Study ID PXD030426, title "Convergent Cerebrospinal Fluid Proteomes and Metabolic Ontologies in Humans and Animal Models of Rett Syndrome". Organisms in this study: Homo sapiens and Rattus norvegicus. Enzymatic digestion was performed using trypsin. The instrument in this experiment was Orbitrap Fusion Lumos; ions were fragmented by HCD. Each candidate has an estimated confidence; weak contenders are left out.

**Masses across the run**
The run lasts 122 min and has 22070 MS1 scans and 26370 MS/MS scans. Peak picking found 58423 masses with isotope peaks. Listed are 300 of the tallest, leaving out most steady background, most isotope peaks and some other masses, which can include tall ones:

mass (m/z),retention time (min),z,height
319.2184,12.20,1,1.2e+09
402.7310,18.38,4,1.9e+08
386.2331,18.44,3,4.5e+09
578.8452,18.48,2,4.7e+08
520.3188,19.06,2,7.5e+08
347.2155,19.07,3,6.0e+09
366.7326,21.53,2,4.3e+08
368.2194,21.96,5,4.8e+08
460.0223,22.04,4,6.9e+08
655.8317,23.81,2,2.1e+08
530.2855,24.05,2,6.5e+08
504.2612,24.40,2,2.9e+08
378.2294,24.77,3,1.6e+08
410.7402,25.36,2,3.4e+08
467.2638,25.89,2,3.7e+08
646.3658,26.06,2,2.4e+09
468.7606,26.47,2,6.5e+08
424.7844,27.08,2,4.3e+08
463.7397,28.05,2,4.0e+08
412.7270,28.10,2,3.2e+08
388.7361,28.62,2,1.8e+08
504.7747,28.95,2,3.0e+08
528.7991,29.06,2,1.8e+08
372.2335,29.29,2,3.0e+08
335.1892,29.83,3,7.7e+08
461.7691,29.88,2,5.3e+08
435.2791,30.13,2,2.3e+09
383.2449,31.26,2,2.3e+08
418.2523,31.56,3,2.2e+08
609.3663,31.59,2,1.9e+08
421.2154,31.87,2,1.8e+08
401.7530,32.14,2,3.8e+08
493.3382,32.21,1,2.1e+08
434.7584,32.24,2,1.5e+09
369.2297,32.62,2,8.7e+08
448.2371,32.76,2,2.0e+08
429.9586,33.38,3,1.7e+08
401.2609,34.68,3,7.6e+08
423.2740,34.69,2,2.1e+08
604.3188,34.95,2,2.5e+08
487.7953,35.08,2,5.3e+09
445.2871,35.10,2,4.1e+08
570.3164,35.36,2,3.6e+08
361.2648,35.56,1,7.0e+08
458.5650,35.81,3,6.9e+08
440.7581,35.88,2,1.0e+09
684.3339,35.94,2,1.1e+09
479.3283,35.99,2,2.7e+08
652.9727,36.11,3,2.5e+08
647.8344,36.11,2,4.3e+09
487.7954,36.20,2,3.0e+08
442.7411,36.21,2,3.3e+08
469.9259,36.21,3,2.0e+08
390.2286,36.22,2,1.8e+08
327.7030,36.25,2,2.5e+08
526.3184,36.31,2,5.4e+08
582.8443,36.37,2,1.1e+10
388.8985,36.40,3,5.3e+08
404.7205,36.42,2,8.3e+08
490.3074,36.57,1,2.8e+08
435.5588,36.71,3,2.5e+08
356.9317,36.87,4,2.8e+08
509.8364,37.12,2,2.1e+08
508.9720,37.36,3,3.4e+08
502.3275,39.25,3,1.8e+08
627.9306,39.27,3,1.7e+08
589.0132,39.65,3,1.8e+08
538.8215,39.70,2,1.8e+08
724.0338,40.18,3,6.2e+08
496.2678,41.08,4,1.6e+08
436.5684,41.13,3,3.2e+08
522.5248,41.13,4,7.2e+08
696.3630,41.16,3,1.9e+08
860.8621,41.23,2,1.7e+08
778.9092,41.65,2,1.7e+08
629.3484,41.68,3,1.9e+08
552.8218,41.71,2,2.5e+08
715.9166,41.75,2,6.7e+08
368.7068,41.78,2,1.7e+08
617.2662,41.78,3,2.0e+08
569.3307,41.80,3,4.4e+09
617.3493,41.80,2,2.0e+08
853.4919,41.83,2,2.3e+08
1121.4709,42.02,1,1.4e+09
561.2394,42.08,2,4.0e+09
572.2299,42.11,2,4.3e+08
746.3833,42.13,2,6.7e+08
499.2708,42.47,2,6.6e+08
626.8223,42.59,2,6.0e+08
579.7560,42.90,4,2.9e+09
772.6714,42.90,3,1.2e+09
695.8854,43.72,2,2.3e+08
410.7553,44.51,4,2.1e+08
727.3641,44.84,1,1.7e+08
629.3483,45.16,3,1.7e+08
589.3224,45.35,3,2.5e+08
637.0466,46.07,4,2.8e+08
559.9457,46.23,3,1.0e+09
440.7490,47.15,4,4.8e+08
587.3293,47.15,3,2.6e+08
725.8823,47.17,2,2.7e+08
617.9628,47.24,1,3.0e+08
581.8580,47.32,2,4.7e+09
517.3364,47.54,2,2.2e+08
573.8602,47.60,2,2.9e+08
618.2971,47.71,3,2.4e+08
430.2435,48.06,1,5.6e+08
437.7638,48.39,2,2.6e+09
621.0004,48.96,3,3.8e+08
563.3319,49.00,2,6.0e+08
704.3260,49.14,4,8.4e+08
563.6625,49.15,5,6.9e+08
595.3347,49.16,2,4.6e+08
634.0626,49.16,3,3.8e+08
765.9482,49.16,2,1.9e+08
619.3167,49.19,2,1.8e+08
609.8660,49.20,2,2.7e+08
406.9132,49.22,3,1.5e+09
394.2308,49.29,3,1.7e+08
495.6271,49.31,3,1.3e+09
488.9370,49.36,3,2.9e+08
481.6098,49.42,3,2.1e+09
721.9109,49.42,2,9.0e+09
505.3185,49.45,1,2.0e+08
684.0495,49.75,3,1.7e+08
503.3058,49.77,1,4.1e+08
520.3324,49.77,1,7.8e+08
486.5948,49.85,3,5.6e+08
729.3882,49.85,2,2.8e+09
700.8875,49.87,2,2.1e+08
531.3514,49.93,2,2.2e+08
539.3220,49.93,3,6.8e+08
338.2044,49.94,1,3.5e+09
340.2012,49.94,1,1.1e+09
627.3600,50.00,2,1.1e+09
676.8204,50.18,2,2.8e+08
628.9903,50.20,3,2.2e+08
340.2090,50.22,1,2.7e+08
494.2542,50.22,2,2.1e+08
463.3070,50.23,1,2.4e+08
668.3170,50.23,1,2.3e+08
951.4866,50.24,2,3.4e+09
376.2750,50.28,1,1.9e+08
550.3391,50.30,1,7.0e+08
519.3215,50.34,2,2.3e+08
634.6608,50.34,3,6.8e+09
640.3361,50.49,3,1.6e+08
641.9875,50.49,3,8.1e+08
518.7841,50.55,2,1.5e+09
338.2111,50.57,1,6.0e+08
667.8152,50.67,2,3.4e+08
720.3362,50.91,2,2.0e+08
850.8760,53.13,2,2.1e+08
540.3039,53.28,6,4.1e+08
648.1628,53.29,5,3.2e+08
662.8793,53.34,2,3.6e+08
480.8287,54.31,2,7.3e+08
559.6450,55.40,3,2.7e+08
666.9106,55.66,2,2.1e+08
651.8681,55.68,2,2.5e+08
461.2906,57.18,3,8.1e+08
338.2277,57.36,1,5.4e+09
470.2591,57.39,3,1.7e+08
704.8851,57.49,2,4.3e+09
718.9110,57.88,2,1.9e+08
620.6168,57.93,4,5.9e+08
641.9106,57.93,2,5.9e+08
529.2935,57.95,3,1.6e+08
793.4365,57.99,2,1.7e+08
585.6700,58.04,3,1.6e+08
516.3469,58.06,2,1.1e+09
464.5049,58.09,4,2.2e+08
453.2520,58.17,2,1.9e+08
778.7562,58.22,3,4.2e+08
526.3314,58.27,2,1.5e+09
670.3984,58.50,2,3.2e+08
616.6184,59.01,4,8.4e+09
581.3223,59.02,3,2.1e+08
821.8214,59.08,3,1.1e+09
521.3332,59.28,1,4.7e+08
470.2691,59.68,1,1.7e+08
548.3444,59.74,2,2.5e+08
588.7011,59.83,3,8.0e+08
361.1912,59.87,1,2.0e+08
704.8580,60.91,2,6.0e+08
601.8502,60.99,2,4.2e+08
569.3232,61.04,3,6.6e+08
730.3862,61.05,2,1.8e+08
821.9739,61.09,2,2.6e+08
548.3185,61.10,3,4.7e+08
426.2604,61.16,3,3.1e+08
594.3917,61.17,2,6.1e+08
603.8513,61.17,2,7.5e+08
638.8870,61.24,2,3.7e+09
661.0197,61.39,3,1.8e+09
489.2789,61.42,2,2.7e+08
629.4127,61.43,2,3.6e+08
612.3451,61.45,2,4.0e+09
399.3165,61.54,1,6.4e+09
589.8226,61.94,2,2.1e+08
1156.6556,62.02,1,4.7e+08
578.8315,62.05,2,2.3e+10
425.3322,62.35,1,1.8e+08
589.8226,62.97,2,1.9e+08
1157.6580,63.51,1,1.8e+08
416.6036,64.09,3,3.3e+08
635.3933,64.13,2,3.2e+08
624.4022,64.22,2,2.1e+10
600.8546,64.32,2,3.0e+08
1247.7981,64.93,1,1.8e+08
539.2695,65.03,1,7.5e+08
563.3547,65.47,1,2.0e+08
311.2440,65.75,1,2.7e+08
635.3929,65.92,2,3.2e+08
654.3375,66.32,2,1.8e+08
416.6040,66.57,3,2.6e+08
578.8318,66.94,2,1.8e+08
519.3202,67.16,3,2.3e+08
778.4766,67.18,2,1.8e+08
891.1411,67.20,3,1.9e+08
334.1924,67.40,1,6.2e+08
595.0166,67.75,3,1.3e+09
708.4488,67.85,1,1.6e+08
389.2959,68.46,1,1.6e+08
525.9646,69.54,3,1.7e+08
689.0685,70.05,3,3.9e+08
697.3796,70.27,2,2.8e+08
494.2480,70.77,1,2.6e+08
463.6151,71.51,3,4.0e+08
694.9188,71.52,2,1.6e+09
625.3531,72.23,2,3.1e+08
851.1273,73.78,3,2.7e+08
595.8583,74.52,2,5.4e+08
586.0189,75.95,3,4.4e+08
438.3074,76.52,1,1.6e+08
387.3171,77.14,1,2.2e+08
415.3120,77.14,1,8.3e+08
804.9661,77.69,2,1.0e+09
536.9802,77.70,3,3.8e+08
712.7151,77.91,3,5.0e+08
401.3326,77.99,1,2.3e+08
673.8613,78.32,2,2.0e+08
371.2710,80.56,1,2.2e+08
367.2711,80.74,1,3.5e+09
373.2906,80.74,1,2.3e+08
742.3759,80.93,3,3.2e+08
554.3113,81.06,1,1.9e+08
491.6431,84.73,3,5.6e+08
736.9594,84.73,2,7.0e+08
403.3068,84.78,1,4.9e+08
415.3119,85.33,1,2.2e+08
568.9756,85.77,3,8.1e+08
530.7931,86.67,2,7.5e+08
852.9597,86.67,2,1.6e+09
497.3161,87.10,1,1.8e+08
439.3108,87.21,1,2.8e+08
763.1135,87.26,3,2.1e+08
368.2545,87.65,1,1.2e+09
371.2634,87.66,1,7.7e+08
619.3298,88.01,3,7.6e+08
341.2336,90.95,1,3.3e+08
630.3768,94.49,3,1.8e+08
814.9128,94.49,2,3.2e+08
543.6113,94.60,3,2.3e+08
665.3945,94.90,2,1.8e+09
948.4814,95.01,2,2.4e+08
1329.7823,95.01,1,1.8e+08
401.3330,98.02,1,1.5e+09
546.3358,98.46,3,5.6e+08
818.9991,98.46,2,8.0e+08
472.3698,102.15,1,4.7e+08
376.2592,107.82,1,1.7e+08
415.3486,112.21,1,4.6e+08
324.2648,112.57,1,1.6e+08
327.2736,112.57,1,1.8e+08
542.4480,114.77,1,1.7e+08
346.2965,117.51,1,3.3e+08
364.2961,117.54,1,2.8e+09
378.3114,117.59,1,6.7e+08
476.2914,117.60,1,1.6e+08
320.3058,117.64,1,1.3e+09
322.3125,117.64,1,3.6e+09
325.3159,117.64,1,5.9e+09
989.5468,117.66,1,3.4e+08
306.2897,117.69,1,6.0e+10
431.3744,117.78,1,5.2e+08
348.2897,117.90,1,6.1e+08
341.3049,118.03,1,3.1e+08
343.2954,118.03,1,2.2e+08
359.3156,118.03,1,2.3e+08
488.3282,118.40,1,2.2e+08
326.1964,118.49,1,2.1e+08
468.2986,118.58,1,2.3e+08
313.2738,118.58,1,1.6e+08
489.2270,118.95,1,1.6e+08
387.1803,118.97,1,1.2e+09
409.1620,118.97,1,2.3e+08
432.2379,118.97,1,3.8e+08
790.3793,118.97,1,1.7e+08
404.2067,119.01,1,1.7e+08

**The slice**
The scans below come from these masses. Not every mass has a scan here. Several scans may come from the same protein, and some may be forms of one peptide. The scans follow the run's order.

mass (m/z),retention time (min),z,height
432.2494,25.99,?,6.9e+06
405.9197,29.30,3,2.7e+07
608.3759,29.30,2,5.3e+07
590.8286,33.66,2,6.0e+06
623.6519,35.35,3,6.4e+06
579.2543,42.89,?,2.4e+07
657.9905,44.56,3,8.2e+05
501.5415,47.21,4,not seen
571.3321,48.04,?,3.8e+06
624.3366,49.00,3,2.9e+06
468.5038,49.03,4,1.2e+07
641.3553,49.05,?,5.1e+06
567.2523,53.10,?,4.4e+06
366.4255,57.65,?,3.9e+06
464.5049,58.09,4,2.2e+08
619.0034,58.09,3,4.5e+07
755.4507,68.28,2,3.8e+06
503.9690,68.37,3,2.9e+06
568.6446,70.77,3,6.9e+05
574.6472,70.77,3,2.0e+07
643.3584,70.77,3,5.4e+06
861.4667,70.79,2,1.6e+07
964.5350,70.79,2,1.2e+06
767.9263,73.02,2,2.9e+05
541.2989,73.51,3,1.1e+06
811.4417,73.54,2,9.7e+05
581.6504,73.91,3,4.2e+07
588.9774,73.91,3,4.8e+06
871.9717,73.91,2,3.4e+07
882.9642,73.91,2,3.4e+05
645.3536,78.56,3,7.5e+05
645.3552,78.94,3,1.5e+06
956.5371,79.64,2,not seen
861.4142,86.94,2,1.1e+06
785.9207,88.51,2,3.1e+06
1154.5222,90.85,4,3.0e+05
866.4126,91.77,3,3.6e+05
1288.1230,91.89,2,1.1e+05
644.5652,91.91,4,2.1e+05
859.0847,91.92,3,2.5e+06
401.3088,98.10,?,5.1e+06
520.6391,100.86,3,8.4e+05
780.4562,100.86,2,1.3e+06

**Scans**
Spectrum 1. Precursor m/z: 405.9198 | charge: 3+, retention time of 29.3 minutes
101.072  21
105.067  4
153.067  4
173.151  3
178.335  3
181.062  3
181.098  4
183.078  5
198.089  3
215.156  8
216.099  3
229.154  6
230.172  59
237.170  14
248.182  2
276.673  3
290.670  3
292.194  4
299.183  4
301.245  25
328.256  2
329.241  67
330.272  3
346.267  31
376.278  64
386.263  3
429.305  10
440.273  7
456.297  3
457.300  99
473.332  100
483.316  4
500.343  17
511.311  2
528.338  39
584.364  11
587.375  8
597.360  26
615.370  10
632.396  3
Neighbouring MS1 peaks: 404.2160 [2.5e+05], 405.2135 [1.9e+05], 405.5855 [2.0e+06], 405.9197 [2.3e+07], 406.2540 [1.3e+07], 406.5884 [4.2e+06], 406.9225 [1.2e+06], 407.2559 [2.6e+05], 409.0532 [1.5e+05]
Possible peptides:
1. [+229.1629]-VQASQPK[+229.1629] (confident, 99%)
Fragment matches:
imm. Q 101.072
internal-SQ-H2O 198.089
internal-SQ 216.099
tag ion 230.172
y2++ 237.170
a1+ 301.245
b1+ 329.241
y1+ 376.278
a2+ 429.305
b2-NH3+ 440.273
b2+ 457.300
y2+ 473.332
a3+ 500.343
b3-NH3+ 511.311
b3+ 528.338
y3-NH3+ 584.364
a4+ 587.375
b4-H2O+ 597.360
b4+ 615.370

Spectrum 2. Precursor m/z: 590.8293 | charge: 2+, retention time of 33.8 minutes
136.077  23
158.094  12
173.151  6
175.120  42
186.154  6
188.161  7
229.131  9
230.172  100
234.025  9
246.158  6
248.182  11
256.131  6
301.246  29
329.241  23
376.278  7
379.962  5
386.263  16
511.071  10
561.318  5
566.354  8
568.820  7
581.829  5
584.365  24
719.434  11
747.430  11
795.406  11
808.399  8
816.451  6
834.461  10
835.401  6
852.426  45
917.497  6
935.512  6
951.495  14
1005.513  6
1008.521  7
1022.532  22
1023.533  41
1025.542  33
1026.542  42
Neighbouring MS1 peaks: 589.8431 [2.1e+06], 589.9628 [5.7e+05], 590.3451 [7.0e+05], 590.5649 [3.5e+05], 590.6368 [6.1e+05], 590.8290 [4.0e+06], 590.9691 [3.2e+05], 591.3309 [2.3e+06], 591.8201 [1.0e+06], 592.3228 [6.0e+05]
Possible peptides:
1. [+229.1629]-VGPTYSTAR (confident, 99%)
Fragment matches:
imm. Y 136.077
y1-NH3+ 158.094
y1+ 175.120
y2-NH3+ 229.131
tag ion 230.172
y2+ 246.158
internal-GPT 256.131
a1+ 301.246
b1+ 329.241
b2+ 386.263
b4-H2O+ 566.354
prec-H2O++ 581.829
b4+ 584.365
a5+ 719.434
b5+ 747.430
y7+ 795.406
b6-H2O+ 816.451
b6+ 834.461
y8-NH3+ 835.401
y8+ 852.426
b7-H2O+ 917.497
b7+ 935.512

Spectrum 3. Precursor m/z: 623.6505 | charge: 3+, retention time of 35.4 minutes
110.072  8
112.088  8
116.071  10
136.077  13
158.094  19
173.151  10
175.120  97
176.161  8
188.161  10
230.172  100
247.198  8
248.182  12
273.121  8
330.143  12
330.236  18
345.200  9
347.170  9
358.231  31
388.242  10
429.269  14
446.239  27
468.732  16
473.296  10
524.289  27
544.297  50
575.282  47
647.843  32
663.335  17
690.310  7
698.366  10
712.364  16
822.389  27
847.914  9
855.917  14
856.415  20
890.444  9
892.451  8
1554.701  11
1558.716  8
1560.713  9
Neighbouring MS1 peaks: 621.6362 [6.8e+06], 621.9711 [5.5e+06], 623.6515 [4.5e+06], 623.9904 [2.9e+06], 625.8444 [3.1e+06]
Possible peptides:
1. [+229.1629]-QADYDK[+229.1629]DEVGDR (confident, 99%)
Fragment matches:
imm. R-NH3 112.088
imm. Y 136.077
y1-NH3+ 158.094
y1+ 175.120
tag ion 230.172
y2-NH3+ 273.121
y3-NH3+ 330.143
a1+ 330.236
y3+ 347.170
b1+ 358.231
b2+ 429.269
y4+ 446.239
internal-DK[+229.1629] 473.296
y7++ 524.289
b3+ 544.297
y5+ 575.282
b7++ 647.843
y9++ 663.335
y6+ 690.310
b8++ 712.364
b5+ 822.389

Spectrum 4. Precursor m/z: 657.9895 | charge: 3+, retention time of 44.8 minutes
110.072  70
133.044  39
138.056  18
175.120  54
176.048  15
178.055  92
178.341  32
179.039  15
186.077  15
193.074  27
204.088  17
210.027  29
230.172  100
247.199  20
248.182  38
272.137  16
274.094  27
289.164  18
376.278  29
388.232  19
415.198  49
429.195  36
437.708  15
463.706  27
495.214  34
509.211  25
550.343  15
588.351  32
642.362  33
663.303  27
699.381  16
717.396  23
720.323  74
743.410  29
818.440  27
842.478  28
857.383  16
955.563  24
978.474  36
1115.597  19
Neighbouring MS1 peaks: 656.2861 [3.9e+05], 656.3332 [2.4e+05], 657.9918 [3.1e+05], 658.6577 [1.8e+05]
Possible peptides:
1. [+229.1629]-GC[+57.0215]SEGHC[+57.0215]LVTPEIQR (confident, 99%)
Fragment matches:
imm. H 110.072
imm. C(cam) 133.044
y1+ 175.120
tag ion 230.172
b6++ 429.195
b7++ 509.211
y5+ 642.362
b4+ 663.303
b5+ 720.323
y6+ 743.410
y7+ 842.478
b6+ 857.383
y8+ 955.563
y9+ 1115.597

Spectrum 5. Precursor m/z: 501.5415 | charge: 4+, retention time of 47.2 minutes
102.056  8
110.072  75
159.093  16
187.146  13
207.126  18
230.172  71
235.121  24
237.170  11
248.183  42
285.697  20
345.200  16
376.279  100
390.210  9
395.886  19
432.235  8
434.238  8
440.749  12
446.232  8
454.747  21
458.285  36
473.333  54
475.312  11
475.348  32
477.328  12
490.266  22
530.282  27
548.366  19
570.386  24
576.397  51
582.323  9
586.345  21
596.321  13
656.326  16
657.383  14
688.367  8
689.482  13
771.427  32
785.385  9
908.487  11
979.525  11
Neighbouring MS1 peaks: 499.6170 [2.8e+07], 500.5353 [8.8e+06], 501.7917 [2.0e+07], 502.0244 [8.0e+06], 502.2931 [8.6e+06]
Possible peptides:
1. [+229.1629]-LDQANHAPHTLTVK[+229.1629] (confident, 99%)
Fragment matches:
imm. H 110.072
internal-PH-CO 207.126
tag ion 230.172
internal-PH 235.121
y1+ 376.279
b6-NH3++ 446.232
b6++ 454.747
b2+ 458.285
y2+ 475.348
b7++ 490.266
b8-NH3++ 530.282
y3+ 576.397
b3+ 586.345
b4+ 657.383
y4+ 689.482
b5+ 771.427
b6+ 908.487
b7+ 979.525

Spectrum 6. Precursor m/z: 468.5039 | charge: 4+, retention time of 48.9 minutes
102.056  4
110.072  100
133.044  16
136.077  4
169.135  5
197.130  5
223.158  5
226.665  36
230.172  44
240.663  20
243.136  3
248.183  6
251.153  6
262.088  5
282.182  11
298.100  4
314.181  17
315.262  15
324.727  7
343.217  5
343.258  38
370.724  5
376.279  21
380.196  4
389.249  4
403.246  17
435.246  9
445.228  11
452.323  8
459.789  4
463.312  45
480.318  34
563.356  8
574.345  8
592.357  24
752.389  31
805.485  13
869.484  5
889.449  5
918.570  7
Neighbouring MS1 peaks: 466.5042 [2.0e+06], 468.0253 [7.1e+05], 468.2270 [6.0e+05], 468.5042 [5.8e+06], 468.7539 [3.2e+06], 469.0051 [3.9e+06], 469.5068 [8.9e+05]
Possible peptides:
1. [+229.1629]-LHM[+15.9949]LELHC[+57.0215]ESK[+229.1629] (confident, 99%)
Fragment matches:
imm. E 102.056
imm. H 110.072
imm. C(cam) 133.044
y2-H2O++ 223.158
tag ion 230.172
b2++ 240.663
internal-LE 243.136
internal-LH 251.153
internal-HC[+57.0215] 298.100
b3++ 314.181
a1+ 315.262
b1+ 343.258
b4++ 370.724
y1+ 376.279
internal-ELH 380.196
b5++ 435.246
y5++ 445.228
a2+ 452.323
y2+ 463.312
b2+ 480.318
b3-CH4SO+ 563.356
y3-H2O+ 574.345
y3+ 592.357
y4+ 752.389
b5-CH4SO+ 805.485
b5+ 869.484
y5+ 889.449
b6-CH4SO+ 918.570

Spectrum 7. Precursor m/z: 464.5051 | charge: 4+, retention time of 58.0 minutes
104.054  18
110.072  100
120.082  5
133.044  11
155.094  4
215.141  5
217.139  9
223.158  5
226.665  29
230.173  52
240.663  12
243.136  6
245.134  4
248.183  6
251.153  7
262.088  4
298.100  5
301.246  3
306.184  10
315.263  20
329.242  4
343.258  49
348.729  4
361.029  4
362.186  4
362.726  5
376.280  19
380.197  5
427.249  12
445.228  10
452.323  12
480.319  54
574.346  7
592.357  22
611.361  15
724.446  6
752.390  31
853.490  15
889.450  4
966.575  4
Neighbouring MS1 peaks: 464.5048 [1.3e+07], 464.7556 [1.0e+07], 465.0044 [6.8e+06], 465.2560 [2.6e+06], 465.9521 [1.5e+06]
Relative to scan 6, the neutral mass is about 16.00 Da lighter. Shared peaks include scan 6's b1+, b2+, b2++, y1+, y3+, y4+, y5+ and y5++. Moved by the same mass, divided by the ion's charge: scan 6's b3++ to 306.184, b4++ to 362.726, b5+ to 853.490, b5++ to 427.249.
Possible peptides:
1. [+229.1629]-LHMLELHC[+57.0215]ESK[+229.1629] (confident, 99%)
Fragment matches:
imm. M 104.054
imm. H 110.072
imm. C(cam) 133.044
internal-LE-CO 215.141
internal-ML-CO 217.139
y2-H2O++ 223.158
tag ion 230.173
b2++ 240.663
internal-LE 243.136
internal-ML 245.134
internal-LH 251.153
internal-HC[+57.0215] 298.100
b3++ 306.184
a1+ 315.263
b1+ 343.258
internal-ELH-H2O 362.186
b4++ 362.726
y1+ 376.280
internal-ELH 380.197
b5++ 427.249
y5++ 445.228
a2+ 452.323
b2+ 480.319
y3-H2O+ 574.346
y3+ 592.357
b3+ 611.361
b4+ 724.446
y4+ 752.390
b5+ 853.490
y5+ 889.450
b6+ 966.575

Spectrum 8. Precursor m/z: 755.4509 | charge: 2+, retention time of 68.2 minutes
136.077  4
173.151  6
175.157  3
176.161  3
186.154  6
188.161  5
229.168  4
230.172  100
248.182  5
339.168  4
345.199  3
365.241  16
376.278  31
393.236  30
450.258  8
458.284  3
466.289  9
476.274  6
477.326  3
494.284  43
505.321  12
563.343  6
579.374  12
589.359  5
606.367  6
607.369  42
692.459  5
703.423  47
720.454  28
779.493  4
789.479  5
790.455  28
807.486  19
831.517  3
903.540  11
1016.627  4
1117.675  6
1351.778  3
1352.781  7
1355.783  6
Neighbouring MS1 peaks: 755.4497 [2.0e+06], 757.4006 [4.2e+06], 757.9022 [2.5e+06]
Possible peptides:
1. [+229.1629]-YTLLSPTEK[+229.1629] (confident, 99%)
Fragment matches:
imm. Y 136.077
tag ion 230.172
a1+ 365.241
y1+ 376.278
b1+ 393.236
a2+ 466.289
b2-H2O+ 476.274
b2+ 494.284
y2+ 505.321
a3+ 579.374
b3-H2O+ 589.359
y3+ 606.367
b3+ 607.369
a4+ 692.459
y4+ 703.423
b4+ 720.454
a5+ 779.493
b5-H2O+ 789.479
y5+ 790.455
b5+ 807.486
y6+ 903.540
y7+ 1016.627
y8+ 1117.675

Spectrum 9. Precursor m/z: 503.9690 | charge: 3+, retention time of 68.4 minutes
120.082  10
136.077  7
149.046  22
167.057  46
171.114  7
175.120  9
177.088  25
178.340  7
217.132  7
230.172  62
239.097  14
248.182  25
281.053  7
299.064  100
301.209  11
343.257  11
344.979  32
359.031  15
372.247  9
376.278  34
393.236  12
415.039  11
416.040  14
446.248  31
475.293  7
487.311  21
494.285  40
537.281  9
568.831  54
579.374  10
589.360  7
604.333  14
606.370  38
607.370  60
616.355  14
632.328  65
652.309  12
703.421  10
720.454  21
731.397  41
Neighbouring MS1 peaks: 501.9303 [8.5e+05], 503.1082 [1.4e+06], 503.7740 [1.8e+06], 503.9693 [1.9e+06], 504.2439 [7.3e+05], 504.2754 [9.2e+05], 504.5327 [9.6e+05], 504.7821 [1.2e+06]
The same neutral mass as scan 8, at another charge and at about the same time. Recurring here: that scan's b1+, b2+, b3+, b4+, y1+, y3+ and y4+.
Possible peptides:
1. [+229.1629]-YTLLSPTEK[+229.1629] (confident, 99%)
Fragment matches:
imm. Y 136.077
tag ion 230.172
y1+ 376.278
b1+ 393.236
y2-H2O+ 487.311
b2+ 494.285
a3+ 579.374
b3-H2O+ 589.360
y3+ 606.370
b3+ 607.370
y4+ 703.421
b4+ 720.454

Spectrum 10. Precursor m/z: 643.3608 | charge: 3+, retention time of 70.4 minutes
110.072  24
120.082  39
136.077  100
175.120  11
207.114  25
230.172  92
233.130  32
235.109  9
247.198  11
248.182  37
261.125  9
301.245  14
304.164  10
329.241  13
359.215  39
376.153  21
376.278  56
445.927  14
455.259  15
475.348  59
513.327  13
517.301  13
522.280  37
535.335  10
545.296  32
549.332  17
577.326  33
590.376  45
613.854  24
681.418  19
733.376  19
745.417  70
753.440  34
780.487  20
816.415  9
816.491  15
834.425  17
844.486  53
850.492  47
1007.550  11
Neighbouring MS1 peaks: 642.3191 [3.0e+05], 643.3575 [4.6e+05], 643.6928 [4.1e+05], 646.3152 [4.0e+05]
Possible peptides:
1. [+229.1629]-VM[+15.9949]TPAVYAPYDVK[+229.1629] (confident, 99%)
Fragment matches:
imm. Y 136.077
internal-YA-CO 207.114
tag ion 230.172
internal-PY-CO 233.130
internal-YA 235.109
internal-PY 261.125
a1+ 301.245
b1+ 329.241
internal-PYD 376.153
y1+ 376.278
y2+ 475.348
b3-CH4SO+ 513.327
a3+ 549.332
b3+ 577.326
y3+ 590.376
b5-CH4SO+ 681.418
b5+ 745.417
y4+ 753.440
b6-CH4SO+ 780.487
a6+ 816.491
b6+ 844.486
y5+ 850.492
b7+ 1007.550

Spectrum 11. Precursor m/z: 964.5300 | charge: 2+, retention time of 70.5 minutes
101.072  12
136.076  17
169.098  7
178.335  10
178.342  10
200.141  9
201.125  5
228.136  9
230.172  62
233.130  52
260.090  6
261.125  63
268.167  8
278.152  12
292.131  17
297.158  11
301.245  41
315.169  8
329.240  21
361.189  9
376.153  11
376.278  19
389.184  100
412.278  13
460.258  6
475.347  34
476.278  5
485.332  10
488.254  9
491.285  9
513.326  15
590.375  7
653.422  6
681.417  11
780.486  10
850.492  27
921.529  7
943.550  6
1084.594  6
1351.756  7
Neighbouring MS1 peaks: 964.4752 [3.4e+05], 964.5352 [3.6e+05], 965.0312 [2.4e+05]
The same neutral mass as scan 10, at another charge and at about the same time. The peaks in common include scan 10's b1+, y1+, y2+, y3+ and y5+.
Possible peptides:
1. [+229.1629]-VM[+15.9949]TPAVYAPYDVK[+229.1629] (confident, 99%)
Fragment matches:
imm. Y 136.076
tag ion 230.172
internal-PAV 268.167
a1+ 301.245
b1+ 329.240
internal-PYD 376.153
y1+ 376.278
b2-CH4SO+ 412.278
y2+ 475.347
b2+ 476.278
b3-CH4SO+ 513.326
y3+ 590.375
b5-CH4SO+ 681.417
b6-CH4SO+ 780.486
y5+ 850.492
y6+ 921.529
b7-CH4SO+ 943.550
y7+ 1084.594
y10+ 1351.756

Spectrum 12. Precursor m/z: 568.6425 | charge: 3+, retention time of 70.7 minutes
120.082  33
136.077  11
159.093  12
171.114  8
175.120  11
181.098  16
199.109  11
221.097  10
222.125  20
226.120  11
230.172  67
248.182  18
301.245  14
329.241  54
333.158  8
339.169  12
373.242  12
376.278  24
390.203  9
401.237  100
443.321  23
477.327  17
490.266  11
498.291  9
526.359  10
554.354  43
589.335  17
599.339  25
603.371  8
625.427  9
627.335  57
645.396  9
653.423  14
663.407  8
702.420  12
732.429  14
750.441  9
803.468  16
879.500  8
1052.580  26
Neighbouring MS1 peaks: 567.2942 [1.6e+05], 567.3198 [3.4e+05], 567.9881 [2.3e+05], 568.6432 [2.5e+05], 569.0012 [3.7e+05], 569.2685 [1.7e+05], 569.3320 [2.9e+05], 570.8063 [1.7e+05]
Possible peptides:
1. [+229.1629]-GNPEPTFS[-18.0106]WTK[+229.1629] (likely, 75%)
2. [+229.1629]-GNPEPT[-18.0106]FSWTK[+229.1629] (unlikely, 15%)
3. other (unlikely, 10%)
Fragment matches for the leading candidate:
imm. F 120.082
imm. W 159.093
tag ion 230.172
a2+ 373.242
y1+ 376.278
b2+ 401.237
y2+ 477.327
b3+ 498.291
a4+ 599.339
b4+ 627.335
y3-H2O+ 645.396
y3+ 663.407
y4+ 732.429
y5+ 879.500

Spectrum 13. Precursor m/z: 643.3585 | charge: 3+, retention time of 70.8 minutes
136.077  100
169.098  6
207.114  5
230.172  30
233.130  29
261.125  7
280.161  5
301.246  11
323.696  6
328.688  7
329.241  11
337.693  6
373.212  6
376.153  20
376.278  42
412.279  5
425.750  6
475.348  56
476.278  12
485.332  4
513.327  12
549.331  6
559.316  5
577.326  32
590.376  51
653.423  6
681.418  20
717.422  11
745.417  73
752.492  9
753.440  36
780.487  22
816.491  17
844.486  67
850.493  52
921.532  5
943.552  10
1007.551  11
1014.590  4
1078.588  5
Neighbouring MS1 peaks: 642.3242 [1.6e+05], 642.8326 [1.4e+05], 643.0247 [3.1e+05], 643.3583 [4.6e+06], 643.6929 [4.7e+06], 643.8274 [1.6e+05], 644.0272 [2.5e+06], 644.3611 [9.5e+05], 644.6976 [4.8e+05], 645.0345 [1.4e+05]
The same precursor as scan 10 and at about the same time. Shared peaks include scan 10's b5+, b6+, b7+, y1+, y2+, y3+, y4+ and y5+.
Possible peptides:
1. [+229.1629]-VM[+15.9949]TPAVYAPYDVK[+229.1629] (confident, 99%)
Fragment matches:
imm. Y 136.077
internal-PA 169.098
tag ion 230.172
internal-PY-CO 233.130
internal-PY 261.125
a1+ 301.246
b1+ 329.241
internal-PYD 376.153
y1+ 376.278
b2-CH4SO+ 412.279
y5++ 425.750
y2+ 475.348
b2+ 476.278
b3-CH4SO+ 513.327
a3+ 549.331
b3-H2O+ 559.316
b3+ 577.326
y3+ 590.376
b5-CH4SO+ 681.418
a5+ 717.422
b5+ 745.417
y4+ 753.440
b6-CH4SO+ 780.487
a6+ 816.491
b6+ 844.486
y5+ 850.493
y6+ 921.532
b7-CH4SO+ 943.552
b7+ 1007.551
b8-CH4SO+ 1014.590
b8+ 1078.588

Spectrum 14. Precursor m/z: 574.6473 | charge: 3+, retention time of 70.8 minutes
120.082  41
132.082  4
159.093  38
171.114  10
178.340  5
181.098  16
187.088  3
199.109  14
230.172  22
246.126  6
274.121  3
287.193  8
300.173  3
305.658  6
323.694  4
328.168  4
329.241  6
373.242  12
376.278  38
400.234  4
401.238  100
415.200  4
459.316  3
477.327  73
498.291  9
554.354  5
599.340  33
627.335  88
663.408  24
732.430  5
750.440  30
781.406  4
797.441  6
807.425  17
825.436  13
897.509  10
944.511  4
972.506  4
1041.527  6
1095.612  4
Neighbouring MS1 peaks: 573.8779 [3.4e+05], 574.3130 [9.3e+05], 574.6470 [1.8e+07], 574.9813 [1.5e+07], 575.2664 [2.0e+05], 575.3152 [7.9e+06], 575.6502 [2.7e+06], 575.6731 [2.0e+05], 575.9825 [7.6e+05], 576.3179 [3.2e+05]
Possible peptides:
1. [+229.1629]-GNPEPTFSWTK[+229.1629] (confident, 99%)
Fragment matches:
imm. F 120.082
imm. W 159.093
internal-PT-CO 171.114
internal-PT-H2O 181.098
internal-PT 199.109
tag ion 230.172
internal-SW-CO 246.126
internal-SW 274.121
b1+ 287.193
y3-NH3++ 323.694
a2+ 373.242
y1+ 376.278
b2+ 401.238
y2-H2O+ 459.316
y2+ 477.327
b3+ 498.291
a4+ 599.340
b4+ 627.335
y3+ 663.408
y4-H2O+ 732.430
y4+ 750.440
a6+ 797.441
b6-H2O+ 807.425
b6+ 825.436
y5+ 897.509
a7+ 944.511
b7+ 972.506
b8-H2O+ 1041.527
y7+ 1095.612

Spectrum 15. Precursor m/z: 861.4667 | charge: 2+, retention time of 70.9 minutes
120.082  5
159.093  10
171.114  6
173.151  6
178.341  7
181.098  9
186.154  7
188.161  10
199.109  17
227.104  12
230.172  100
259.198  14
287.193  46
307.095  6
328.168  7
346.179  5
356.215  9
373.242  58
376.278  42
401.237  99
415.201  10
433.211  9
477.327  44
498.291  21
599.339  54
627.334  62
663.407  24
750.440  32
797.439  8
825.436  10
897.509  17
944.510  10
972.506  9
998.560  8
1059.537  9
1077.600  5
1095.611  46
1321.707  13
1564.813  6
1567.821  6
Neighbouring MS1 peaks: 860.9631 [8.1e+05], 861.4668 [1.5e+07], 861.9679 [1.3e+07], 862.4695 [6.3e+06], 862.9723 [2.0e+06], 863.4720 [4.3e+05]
Same neutral mass as scan 14, at another charge and at about the same time. The peaks in common include that scan's b6+, b7+, y1+, y2+, y3+, y4+, y5+ and y7+.
Possible peptides:
1. [+229.1629]-GNPEPTFSWTK[+229.1629] (confident, 99%)
Fragment matches:
imm. F 120.082
imm. W 159.093
internal-PT-CO 171.114
internal-PT-H2O 181.098
internal-PT 199.109
internal-PE 227.104
tag ion 230.172
a1+ 259.198
b1+ 287.193
internal-PTF-H2O 328.168
internal-PTF 346.179
a2+ 373.242
y1+ 376.278
b2+ 401.237
internal-PTFS 433.211
y2+ 477.327
b3+ 498.291
a4+ 599.339
b4+ 627.334
y3+ 663.407
y4+ 750.440
a6+ 797.439
b6+ 825.436
y5+ 897.509
a7+ 944.510
b7+ 972.506
y6+ 998.560
b8+ 1059.537
y7-H2O+ 1077.600
y7+ 1095.611
y9+ 1321.707

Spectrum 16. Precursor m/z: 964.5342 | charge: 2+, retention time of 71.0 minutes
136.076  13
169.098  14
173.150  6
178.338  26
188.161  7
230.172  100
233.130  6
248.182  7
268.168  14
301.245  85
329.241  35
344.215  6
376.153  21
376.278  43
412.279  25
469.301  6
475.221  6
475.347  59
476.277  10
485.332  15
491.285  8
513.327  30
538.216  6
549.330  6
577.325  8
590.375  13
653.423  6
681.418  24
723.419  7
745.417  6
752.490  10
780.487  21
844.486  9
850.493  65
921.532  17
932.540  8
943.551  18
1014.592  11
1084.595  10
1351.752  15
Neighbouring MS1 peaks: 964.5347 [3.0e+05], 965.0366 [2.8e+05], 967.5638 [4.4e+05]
Same neutral mass as scan 13, in a different charge state and at about the same time. Shared peaks include scan 13's b3+, b5+, b6+, y1+, y2+, y3+, y5+ and y6+.
Possible peptides:
1. [+229.1629]-VM[+15.9949]TPAVYAPYDVK[+229.1629] (confident, 99%)
Fragment matches:
imm. Y 136.076
internal-PA 169.098
tag ion 230.172
internal-PAV 268.168
a1+ 301.245
b1+ 329.241
internal-PYD 376.153
y1+ 376.278
b2-CH4SO+ 412.279
internal-PYDV 475.221
y2+ 475.347
b2+ 476.277
b3-CH4SO+ 513.327
a3+ 549.330
b3+ 577.325
y3+ 590.375
b5-CH4SO+ 681.418
b5+ 745.417
b6-CH4SO+ 780.487
b6+ 844.486
y5+ 850.493
y6+ 921.532
prec-CH4SO++ 932.540
b7-CH4SO+ 943.551
b8-CH4SO+ 1014.592
y7+ 1084.595
y10+ 1351.752

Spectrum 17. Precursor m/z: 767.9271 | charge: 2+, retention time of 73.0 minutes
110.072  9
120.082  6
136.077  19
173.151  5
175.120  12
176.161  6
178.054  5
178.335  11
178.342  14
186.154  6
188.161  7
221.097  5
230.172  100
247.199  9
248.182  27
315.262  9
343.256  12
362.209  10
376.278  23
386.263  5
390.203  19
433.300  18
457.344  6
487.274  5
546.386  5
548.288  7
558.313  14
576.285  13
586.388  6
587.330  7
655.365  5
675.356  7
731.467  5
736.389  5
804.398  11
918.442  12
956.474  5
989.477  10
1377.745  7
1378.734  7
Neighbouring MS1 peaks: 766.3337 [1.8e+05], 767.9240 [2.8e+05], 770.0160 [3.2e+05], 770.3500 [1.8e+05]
Possible peptides:
1. [+229.1629]-C[+57.0215]WVENAIGK[+229.1629] (confident, 99%)
Fragment matches:
tag ion 230.172
a1+ 362.209
y1+ 376.278
b1+ 390.203
y2+ 433.300
y3+ 546.386
a2+ 548.288
b2+ 576.285
b3+ 675.356
y5+ 731.467
b4+ 804.398
b5+ 918.442
b6+ 989.477

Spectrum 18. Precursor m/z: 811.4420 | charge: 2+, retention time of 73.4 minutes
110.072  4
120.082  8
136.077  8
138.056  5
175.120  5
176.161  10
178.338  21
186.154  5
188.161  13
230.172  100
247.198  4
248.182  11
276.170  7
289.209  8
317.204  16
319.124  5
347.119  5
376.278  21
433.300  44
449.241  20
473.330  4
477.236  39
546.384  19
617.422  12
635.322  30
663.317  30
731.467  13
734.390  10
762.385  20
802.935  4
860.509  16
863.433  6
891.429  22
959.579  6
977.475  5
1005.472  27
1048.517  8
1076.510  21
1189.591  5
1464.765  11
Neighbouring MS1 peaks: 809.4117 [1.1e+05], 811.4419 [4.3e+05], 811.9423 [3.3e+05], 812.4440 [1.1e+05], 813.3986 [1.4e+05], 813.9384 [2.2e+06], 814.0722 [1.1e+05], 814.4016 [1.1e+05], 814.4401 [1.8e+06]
Against scan 17, this peptide measures about 87.03 Da heavier. The peaks in common include that scan's y1+, y2+, y3+ and y5+. Moved by the same mass: scan 17's b1+ to 477.236 (b2+ here), b2+ to 663.317 (b3+ here), b3+ to 762.385 (b4+ here), b4+ to 891.429 (b5+ here), b5+ to 1005.472 (b6+ here).
Possible peptides:
1. [+229.1629]-SC[+57.0215]WVENAIGK[+229.1629] (confident, 99%)
Fragment matches:
tag ion 230.172
a1+ 289.209
b1+ 317.204
internal-C[+57.0215]W-CO 319.124
internal-C[+57.0215]W 347.119
y1+ 376.278
y2+ 433.300
a2+ 449.241
b2+ 477.236
y3+ 546.384
y4+ 617.422
a3+ 635.322
b3+ 663.317
y5+ 731.467
a4+ 734.390
b4+ 762.385
prec-NH3++ 802.935
y6+ 860.509
a5+ 863.433
b5+ 891.429
y7+ 959.579
a6+ 977.475
b6+ 1005.472
a7+ 1048.517
b7+ 1076.510
b8+ 1189.591

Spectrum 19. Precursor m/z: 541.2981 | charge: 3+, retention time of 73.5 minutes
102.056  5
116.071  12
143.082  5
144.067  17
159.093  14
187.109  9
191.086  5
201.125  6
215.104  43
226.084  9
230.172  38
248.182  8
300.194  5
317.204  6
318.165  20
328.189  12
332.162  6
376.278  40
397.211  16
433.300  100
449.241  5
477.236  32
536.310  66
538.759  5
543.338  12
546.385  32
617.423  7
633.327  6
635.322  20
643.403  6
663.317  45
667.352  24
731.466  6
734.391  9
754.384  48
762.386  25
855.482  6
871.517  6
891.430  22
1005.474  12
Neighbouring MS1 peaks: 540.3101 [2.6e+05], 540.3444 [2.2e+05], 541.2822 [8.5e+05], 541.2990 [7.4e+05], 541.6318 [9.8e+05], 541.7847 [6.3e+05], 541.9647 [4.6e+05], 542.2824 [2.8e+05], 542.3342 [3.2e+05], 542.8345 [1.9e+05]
The same neutral mass as scan 18, in a different charge state and at about the same time. The peaks in common include scan 18's b4+, b5+, b6+, y1+, y2+, y3+, y4+ and y5+.
Possible peptides:
1. [+229.1629]-SC[+57.0215]WVENAIGK[+229.1629] (confident, 99%)
Fragment matches:
imm. E 102.056
imm. W 159.093
tag ion 230.172
b1+ 317.204
y1+ 376.278
y2+ 433.300
a2+ 449.241
b2+ 477.236
y3+ 546.385
y4+ 617.423
a3+ 635.322
b3+ 663.317
y5+ 731.466
a4+ 734.391
b4+ 762.386
b5+ 891.430
b6+ 1005.474

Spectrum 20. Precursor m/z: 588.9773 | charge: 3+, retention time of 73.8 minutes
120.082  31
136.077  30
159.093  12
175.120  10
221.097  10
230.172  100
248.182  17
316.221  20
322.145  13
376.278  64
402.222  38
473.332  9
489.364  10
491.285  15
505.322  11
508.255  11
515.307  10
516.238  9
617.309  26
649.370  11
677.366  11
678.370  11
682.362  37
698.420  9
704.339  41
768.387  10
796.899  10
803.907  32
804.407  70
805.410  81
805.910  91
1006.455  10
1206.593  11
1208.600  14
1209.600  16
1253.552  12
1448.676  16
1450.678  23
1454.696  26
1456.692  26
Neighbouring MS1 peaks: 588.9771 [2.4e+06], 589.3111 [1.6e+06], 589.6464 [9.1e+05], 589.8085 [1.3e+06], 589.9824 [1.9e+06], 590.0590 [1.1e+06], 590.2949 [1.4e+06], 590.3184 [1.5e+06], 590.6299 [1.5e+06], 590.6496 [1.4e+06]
Possible peptides:
1. [+229.1629]-GDLYFANVEEK[+229.1629] + a sodium ion in place of a proton (+21.982 Da) (site open) (probable, 90%)
Fragment matches:
imm. F 120.082
imm. Y 136.077
tag ion 230.172
y1+ 376.278
b2+ 402.222
y2+ 505.322
b3+ 515.307
y8-NH3++ 617.309
b4+ 678.370
y9++ 682.362

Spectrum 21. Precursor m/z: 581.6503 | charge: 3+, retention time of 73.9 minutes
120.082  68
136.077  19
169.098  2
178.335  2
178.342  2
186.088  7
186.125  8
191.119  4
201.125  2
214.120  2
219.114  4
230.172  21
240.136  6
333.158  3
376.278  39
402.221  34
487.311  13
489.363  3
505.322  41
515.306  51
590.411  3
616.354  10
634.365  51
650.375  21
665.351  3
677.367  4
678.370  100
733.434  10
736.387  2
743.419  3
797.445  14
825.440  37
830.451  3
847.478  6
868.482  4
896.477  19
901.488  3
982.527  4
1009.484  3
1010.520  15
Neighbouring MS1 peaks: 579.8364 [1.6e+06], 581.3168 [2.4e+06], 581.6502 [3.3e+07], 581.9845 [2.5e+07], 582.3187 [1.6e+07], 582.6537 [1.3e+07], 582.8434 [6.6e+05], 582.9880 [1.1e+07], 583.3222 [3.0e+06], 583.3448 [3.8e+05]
Compared with scan 20, this peptide measures about 21.98 Da lighter. Recurring here: scan 20's b2+, b3+, b4+, y1+ and y2+.
Possible peptides:
1. [+229.1629]-GDLYFANVEEK[+229.1629] (confident, 99%)
Fragment matches:
imm. F 120.082
imm. Y 136.077
internal-AN 186.088
internal-NV-CO 186.125
internal-FA-CO 191.119
internal-NV 214.120
internal-FA 219.114
tag ion 230.172
internal-FAN 333.158
y1+ 376.278
b2+ 402.221
a3+ 487.311
y2+ 505.322
b3+ 515.306
y3-H2O+ 616.354
y3+ 634.365
a4+ 650.375
b4+ 678.370
y4+ 733.434
a5+ 797.445
b5+ 825.440
y5-NH3+ 830.451
y5+ 847.478
a6+ 868.482
b6+ 896.477
y6-NH3+ 901.488
a7+ 982.527
b7+ 1010.520

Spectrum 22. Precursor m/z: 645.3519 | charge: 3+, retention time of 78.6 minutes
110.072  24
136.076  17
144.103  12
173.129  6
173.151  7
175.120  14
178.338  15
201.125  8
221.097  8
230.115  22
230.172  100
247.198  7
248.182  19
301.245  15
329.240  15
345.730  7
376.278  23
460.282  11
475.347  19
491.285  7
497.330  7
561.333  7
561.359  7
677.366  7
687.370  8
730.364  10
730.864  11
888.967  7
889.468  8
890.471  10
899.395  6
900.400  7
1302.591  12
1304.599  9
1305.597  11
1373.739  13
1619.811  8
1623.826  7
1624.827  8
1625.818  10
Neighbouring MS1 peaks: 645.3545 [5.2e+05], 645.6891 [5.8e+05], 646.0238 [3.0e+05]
Possible peptides:
1. [+229.1629]-VMTPAVYAPYDVK[+229.1629], carrying a sodium ion in place of a proton (+21.982 Da) at an undetermined site (possible, 40%)
2. other (possible, 60%)
Fragment matches:
imm. Y 136.076
tag ion 230.172
a1+ 301.245
b1+ 329.240
y1+ 376.278
b2+ 460.282
y2+ 475.347
b3+ 561.333
y10++ 687.370
y10+ 1373.739

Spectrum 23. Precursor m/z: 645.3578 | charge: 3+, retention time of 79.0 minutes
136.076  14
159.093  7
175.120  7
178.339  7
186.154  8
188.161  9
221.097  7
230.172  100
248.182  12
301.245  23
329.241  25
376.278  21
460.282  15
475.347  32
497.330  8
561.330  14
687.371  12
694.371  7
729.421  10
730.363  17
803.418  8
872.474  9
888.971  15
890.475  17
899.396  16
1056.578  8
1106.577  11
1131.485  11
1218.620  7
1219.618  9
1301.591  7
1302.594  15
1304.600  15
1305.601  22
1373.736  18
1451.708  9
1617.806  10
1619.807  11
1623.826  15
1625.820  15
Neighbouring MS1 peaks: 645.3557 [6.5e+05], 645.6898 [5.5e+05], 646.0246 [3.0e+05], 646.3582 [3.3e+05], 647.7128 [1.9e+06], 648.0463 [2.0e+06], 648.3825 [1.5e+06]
Against scan 10, this peptide measures about 5.99 Da heavier. Recurring here: scan 10's b1+, y1+ and y2+.
Possible peptides:
1. [+229.1629]-VMTPAVYAPYDVK[+229.1629], carrying a sodium ion in place of a proton (+21.982 Da) at an undetermined site (probable, 90%)
Fragment matches:
imm. Y 136.076
tag ion 230.172
a1+ 301.245
b1+ 329.241
y1+ 376.278
b2+ 460.282
y2+ 475.347
b3+ 561.330
y10++ 687.371
b5+ 729.421
y12++ 803.418
y5+ 872.474
y7+ 1106.577
y10+ 1373.736

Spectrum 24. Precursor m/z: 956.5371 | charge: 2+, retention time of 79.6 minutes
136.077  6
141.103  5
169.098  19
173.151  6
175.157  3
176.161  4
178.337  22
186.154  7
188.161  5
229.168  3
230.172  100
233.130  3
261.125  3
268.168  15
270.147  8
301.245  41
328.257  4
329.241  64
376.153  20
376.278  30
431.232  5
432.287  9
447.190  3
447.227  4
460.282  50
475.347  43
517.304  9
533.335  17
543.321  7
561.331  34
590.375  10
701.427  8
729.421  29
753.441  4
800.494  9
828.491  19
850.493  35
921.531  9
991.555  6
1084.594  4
Compared with scan 11, the neutral mass is about 15.99 Da lighter. The peaks in common include scan 11's b1+, y1+, y2+, y3+, y5+, y6+ and y7+. Moved by the same mass: that scan's b2+ to 460.282.
Possible peptides:
1. [+229.1629]-VMTPAVYAPYDVK[+229.1629] (confident, 99%)
Fragment matches:
imm. Y 136.077
internal-PA-CO 141.103
internal-PA 169.098
tag ion 230.172
internal-PY-CO 233.130
internal-PY 261.125
internal-PAV 268.168
internal-TPA 270.147
a1+ 301.245
b1+ 329.241
internal-PYD 376.153
y1+ 376.278
internal-PAVY 431.232
a2+ 432.287
internal-APYD 447.190
b2+ 460.282
y2+ 475.347
a3+ 533.335
b3-H2O+ 543.321
b3+ 561.331
y3+ 590.375
a5+ 701.427
b5+ 729.421
y4+ 753.441
a6+ 800.494
b6+ 828.491
y5+ 850.493
y6+ 921.531
b7+ 991.555
y7+ 1084.594

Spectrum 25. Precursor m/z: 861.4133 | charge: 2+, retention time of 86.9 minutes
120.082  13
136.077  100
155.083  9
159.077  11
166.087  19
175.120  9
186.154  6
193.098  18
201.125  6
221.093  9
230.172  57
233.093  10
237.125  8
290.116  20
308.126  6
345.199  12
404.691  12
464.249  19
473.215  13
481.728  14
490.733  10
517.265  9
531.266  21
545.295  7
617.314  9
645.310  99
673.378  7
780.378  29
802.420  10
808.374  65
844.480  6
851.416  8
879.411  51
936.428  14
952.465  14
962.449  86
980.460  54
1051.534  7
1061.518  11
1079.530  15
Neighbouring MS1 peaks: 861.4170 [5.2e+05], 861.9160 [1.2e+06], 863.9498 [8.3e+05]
Possible peptides:
1. [+229.1629]-DGENYATVVGYSAF (confident, 99%)
Fragment matches:
imm. F 120.082
imm. Y 136.077
internal-SA 159.077
y1+ 166.087
internal-GY-CO 193.098
internal-TV 201.125
internal-GY 221.093
tag ion 230.172
y2+ 237.125
internal-GYS-H2O 290.116
internal-GYS 308.126
b1+ 345.199
b3+ 531.266
a4+ 617.314
b4+ 645.310
a5+ 780.378
b5+ 808.374
a6+ 851.416
b6+ 879.411
a7+ 952.465
b7-H2O+ 962.449
b7+ 980.460
a8+ 1051.534
b8-H2O+ 1061.518
b8+ 1079.530

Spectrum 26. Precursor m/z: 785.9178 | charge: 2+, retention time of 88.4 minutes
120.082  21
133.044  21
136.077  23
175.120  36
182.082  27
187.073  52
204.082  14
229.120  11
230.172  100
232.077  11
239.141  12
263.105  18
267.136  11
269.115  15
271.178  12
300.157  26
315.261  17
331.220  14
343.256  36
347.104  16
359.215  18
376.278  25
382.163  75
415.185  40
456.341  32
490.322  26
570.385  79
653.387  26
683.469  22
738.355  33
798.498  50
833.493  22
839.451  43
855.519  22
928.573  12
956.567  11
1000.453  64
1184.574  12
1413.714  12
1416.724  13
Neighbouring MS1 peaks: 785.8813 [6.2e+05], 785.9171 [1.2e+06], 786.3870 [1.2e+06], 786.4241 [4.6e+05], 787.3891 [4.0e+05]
Possible peptides:
1. [+229.1629]-ETYDFDIAVLR (confident, 99%)
Fragment matches:
imm. F 120.082
imm. Y 136.077
y1+ 175.120
tag ion 230.172
y2-NH3+ 271.178
internal-DIA 300.157
a1+ 331.220
b1+ 359.215
b4+ 738.355
y7+ 833.493
b6+ 1000.453
b8+ 1184.574

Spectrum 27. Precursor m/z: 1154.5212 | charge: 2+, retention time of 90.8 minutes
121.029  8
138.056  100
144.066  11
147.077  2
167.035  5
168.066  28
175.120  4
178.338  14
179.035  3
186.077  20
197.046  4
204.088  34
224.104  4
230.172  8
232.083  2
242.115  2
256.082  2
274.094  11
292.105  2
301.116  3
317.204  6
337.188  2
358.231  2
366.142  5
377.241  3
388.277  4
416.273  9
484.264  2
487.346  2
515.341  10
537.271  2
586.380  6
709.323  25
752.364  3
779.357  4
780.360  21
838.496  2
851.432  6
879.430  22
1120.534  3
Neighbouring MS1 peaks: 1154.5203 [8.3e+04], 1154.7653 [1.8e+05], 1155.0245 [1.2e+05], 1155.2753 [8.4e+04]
Possible peptides: unidentified

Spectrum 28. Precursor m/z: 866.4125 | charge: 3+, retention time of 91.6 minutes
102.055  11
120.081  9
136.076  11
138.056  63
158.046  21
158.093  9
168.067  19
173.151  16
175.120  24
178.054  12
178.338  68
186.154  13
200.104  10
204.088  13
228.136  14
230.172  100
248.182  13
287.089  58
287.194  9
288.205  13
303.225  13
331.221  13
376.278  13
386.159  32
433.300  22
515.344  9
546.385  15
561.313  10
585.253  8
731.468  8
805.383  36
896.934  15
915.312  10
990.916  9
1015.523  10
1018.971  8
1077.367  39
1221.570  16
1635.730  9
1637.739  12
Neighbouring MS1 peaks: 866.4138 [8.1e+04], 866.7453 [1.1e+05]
Possible peptides:
1. [+229.1629]-TTEEDAGSYSC[+57.0215]WVENAIGK[+229.1629] + a sodium ion in place of a proton (+21.982 Da) (site open) (possible, 40%)
2. other (possible, 60%)
Fragment matches:
imm. E 102.055
imm. Y 136.076
tag ion 230.172
a1+ 303.225
b1+ 331.221
y1+ 376.278
y2+ 433.300
y3+ 546.385
b3+ 561.313
y5+ 731.468
b5+ 805.383
y14++ 896.934
y16++ 1018.971

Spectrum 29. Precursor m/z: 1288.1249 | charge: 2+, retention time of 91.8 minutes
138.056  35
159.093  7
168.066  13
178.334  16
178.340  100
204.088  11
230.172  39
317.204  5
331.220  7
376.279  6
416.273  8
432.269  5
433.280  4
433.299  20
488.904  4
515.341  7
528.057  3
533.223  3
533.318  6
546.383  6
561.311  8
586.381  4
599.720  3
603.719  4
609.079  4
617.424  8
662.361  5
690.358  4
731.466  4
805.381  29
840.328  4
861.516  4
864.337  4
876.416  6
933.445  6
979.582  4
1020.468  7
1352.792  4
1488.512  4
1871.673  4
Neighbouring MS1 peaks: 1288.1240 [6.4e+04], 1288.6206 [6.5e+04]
Relative to scan 19, this peptide measures about 953.36 Da heavier. Shared peaks include scan 19's y1+, y2+, y3+, y4+ and y5+.
Possible peptides:
1. [+229.1629]-TTEEDAGSYSC[+57.0215]WVENAIGK[+229.1629] (confident, 99%)
Fragment matches:
imm. W 159.093
tag ion 230.172
b1+ 331.220
y1+ 376.279
y2-NH3+ 416.273
b2+ 432.269
y2+ 433.299
internal-SC[+57.0215]WV 533.223
a3+ 533.318
y3+ 546.383
b3+ 561.311
y4+ 617.424
a4+ 662.361
b4+ 690.358
y5+ 731.466
b5+ 805.381
b6+ 876.416
b7+ 933.445
b8+ 1020.468

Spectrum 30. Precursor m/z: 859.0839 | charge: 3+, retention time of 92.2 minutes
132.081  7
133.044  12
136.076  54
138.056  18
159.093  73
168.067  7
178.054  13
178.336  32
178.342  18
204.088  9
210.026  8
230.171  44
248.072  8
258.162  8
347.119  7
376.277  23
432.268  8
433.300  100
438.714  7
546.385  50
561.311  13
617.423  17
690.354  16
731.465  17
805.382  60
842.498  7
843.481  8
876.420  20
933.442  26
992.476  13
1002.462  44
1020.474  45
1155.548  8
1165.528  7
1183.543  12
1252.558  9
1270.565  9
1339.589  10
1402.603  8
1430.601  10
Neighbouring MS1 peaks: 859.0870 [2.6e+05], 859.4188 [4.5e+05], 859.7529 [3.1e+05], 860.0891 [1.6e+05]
Same neutral mass as scan 29, in a different charge state and at about the same time. The peaks in common include scan 29's b6+, b7+, b8+, y1+, y2+, y3+, y4+ and y5+.
Possible peptides:
1. [+229.1629]-TTEEDAGSYSC[+57.0215]WVENAIGK[+229.1629] (confident, 99%)
Fragment matches:
imm. C(cam) 133.044
imm. Y 136.076
imm. W 159.093
tag ion 230.171
internal-SC[+57.0215] 248.072
internal-C[+57.0215]W 347.119
y1+ 376.277
b2+ 432.268
y2+ 433.300
y3+ 546.385
b3+ 561.311
y4+ 617.423
b4+ 690.354
y5+ 731.465
b5+ 805.382
y6-H2O+ 842.498
y6-NH3+ 843.481
b6+ 876.420
b7+ 933.442
a8+ 992.476
b8-H2O+ 1002.462
b8+ 1020.474
a9+ 1155.548
b9-H2O+ 1165.528
b9+ 1183.543
b10-H2O+ 1252.558
b10+ 1270.565
a11+ 1402.603
b11+ 1430.601

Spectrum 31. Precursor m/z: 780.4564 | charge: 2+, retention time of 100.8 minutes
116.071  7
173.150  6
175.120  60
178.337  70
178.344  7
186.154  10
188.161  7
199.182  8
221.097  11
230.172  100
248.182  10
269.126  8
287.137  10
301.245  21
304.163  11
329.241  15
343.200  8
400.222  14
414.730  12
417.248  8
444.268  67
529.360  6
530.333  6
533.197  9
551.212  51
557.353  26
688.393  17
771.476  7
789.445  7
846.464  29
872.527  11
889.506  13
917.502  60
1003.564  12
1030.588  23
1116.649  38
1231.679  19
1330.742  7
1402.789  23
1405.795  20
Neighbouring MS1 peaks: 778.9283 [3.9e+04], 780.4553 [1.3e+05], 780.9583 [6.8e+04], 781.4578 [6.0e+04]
Possible peptides:
1. [+229.1629]-VDLMTGALILER (confident, 99%)
Fragment matches:
y1+ 175.120
tag ion 230.172
y2-NH3+ 287.137
a1+ 301.245
y2+ 304.163
b1+ 329.241
internal-TGAL 343.200
y3-NH3+ 400.222
y3+ 417.248
b2+ 444.268
a3+ 529.360
y4+ 530.333
b3+ 557.353
b4+ 688.393
y7+ 771.476
b5+ 789.445
b6+ 846.464
y8+ 872.527
a7+ 889.506
b7+ 917.502
y9+ 1003.564
b8+ 1030.588
y10+ 1116.649
y11+ 1231.679

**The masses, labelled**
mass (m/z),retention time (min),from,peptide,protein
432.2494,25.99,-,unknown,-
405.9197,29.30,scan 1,[+229.1629]-VQASQPK[+229.1629],CHL1
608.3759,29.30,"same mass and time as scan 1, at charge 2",[+229.1629]-VQASQPK[+229.1629],CHL1
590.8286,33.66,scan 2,[+229.1629]-VGPTYSTAR,FAT2
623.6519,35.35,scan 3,[+229.1629]-QADYDK[+229.1629]DEVGDR,THBS2
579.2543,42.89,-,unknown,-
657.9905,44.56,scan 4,[+229.1629]-GC[+57.0215]SEGHC[+57.0215]LVTPEIQR,FAT2
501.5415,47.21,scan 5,[+229.1629]-LDQANHAPHTLTVK[+229.1629],FAT2
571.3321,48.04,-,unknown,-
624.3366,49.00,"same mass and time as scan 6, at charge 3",[+229.1629]-LHM[+15.9949]LELHC[+57.0215]ESK[+229.1629],CHL1
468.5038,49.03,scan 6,[+229.1629]-LHM[+15.9949]LELHC[+57.0215]ESK[+229.1629],CHL1
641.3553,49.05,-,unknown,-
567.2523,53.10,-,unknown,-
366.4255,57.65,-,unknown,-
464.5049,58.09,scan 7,[+229.1629]-LHMLELHC[+57.0215]ESK[+229.1629],CHL1
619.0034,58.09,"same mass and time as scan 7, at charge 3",[+229.1629]-LHMLELHC[+57.0215]ESK[+229.1629],CHL1
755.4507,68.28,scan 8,[+229.1629]-YTLLSPTEK[+229.1629],FAT2
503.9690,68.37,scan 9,[+229.1629]-YTLLSPTEK[+229.1629],FAT2
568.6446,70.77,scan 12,[+229.1629]-GNPEPTFS[-18.0106]WTK[+229.1629] (site uncertain),CHL1
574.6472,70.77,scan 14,[+229.1629]-GNPEPTFSWTK[+229.1629],CHL1
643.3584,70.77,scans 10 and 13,[+229.1629]-VM[+15.9949]TPAVYAPYDVK[+229.1629],CHL1
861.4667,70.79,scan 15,[+229.1629]-GNPEPTFSWTK[+229.1629],CHL1
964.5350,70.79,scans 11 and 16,[+229.1629]-VM[+15.9949]TPAVYAPYDVK[+229.1629],CHL1
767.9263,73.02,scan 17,[+229.1629]-C[+57.0215]WVENAIGK[+229.1629],CHL1
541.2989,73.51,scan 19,[+229.1629]-SC[+57.0215]WVENAIGK[+229.1629],CHL1
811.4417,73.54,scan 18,[+229.1629]-SC[+57.0215]WVENAIGK[+229.1629],CHL1
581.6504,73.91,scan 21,[+229.1629]-GDLYFANVEEK[+229.1629],CHL1
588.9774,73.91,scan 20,[+229.1629]-GDLYFANVEEK[+229.1629] with a sodium ion in place of a proton (+21.982 Da) (unlocalised),CHL1
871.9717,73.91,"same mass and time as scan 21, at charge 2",[+229.1629]-GDLYFANVEEK[+229.1629],CHL1
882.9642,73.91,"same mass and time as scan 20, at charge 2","[+229.1629]-GDLYFANVEEK[+229.1629], carrying a sodium ion in place of a proton (+21.982 Da) at an undetermined site",CHL1
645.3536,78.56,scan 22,"[+229.1629]-VMTPAVYAPYDVK[+229.1629] plus a sodium ion in place of a proton (+21.982 Da), site not determined (only a guess)","CHL1, if the peptide is right"
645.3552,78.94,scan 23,"[+229.1629]-VMTPAVYAPYDVK[+229.1629] and a sodium ion in place of a proton (+21.982 Da), position not fixed by the fragments",CHL1
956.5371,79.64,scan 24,[+229.1629]-VMTPAVYAPYDVK[+229.1629],CHL1
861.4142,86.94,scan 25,[+229.1629]-DGENYATVVGYSAF,CHL1
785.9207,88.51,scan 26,[+229.1629]-ETYDFDIAVLR,F10
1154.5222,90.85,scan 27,unknown,-
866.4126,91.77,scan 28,[+229.1629]-TTEEDAGSYSC[+57.0215]WVENAIGK[+229.1629] with a sodium ion in place of a proton (+21.982 Da) (unlocalised) (only a guess),"CHL1, if the peptide is right"
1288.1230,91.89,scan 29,[+229.1629]-TTEEDAGSYSC[+57.0215]WVENAIGK[+229.1629],CHL1
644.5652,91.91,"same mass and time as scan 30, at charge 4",[+229.1629]-TTEEDAGSYSC[+57.0215]WVENAIGK[+229.1629],CHL1
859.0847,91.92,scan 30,[+229.1629]-TTEEDAGSYSC[+57.0215]WVENAIGK[+229.1629],CHL1
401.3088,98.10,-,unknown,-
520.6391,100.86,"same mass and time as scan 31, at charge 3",[+229.1629]-VDLMTGALILER,FAT2
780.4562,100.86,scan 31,[+229.1629]-VDLMTGALILER,FAT2

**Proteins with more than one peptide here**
- Scans 1, 6, 7, 10, 11, 12, 13, 14, 15, 16, 17, 18, 19, 20, 21, 23, 24, 25, 29 and 30: 9 peptides of Neural cell adhesion molecule L1-like protein (CHL1, O00533, Homo sapiens). These scans cover residues 61-71, 186-196, 429-442, 484-502, 529-539, 720-726 and 772-784 of its 1208 residues. Scans 22 and 28 may belong here too.
- Scans 2, 4, 5, 8, 9 and 31: 5 peptides of Protocadherin Fat 2 (FAT2, Q9NYQ8, Homo sapiens). These scans cover residues 857-865, 974-985, 1618-1631, 3747-3755 and 4027-4041 of its 4349 residues.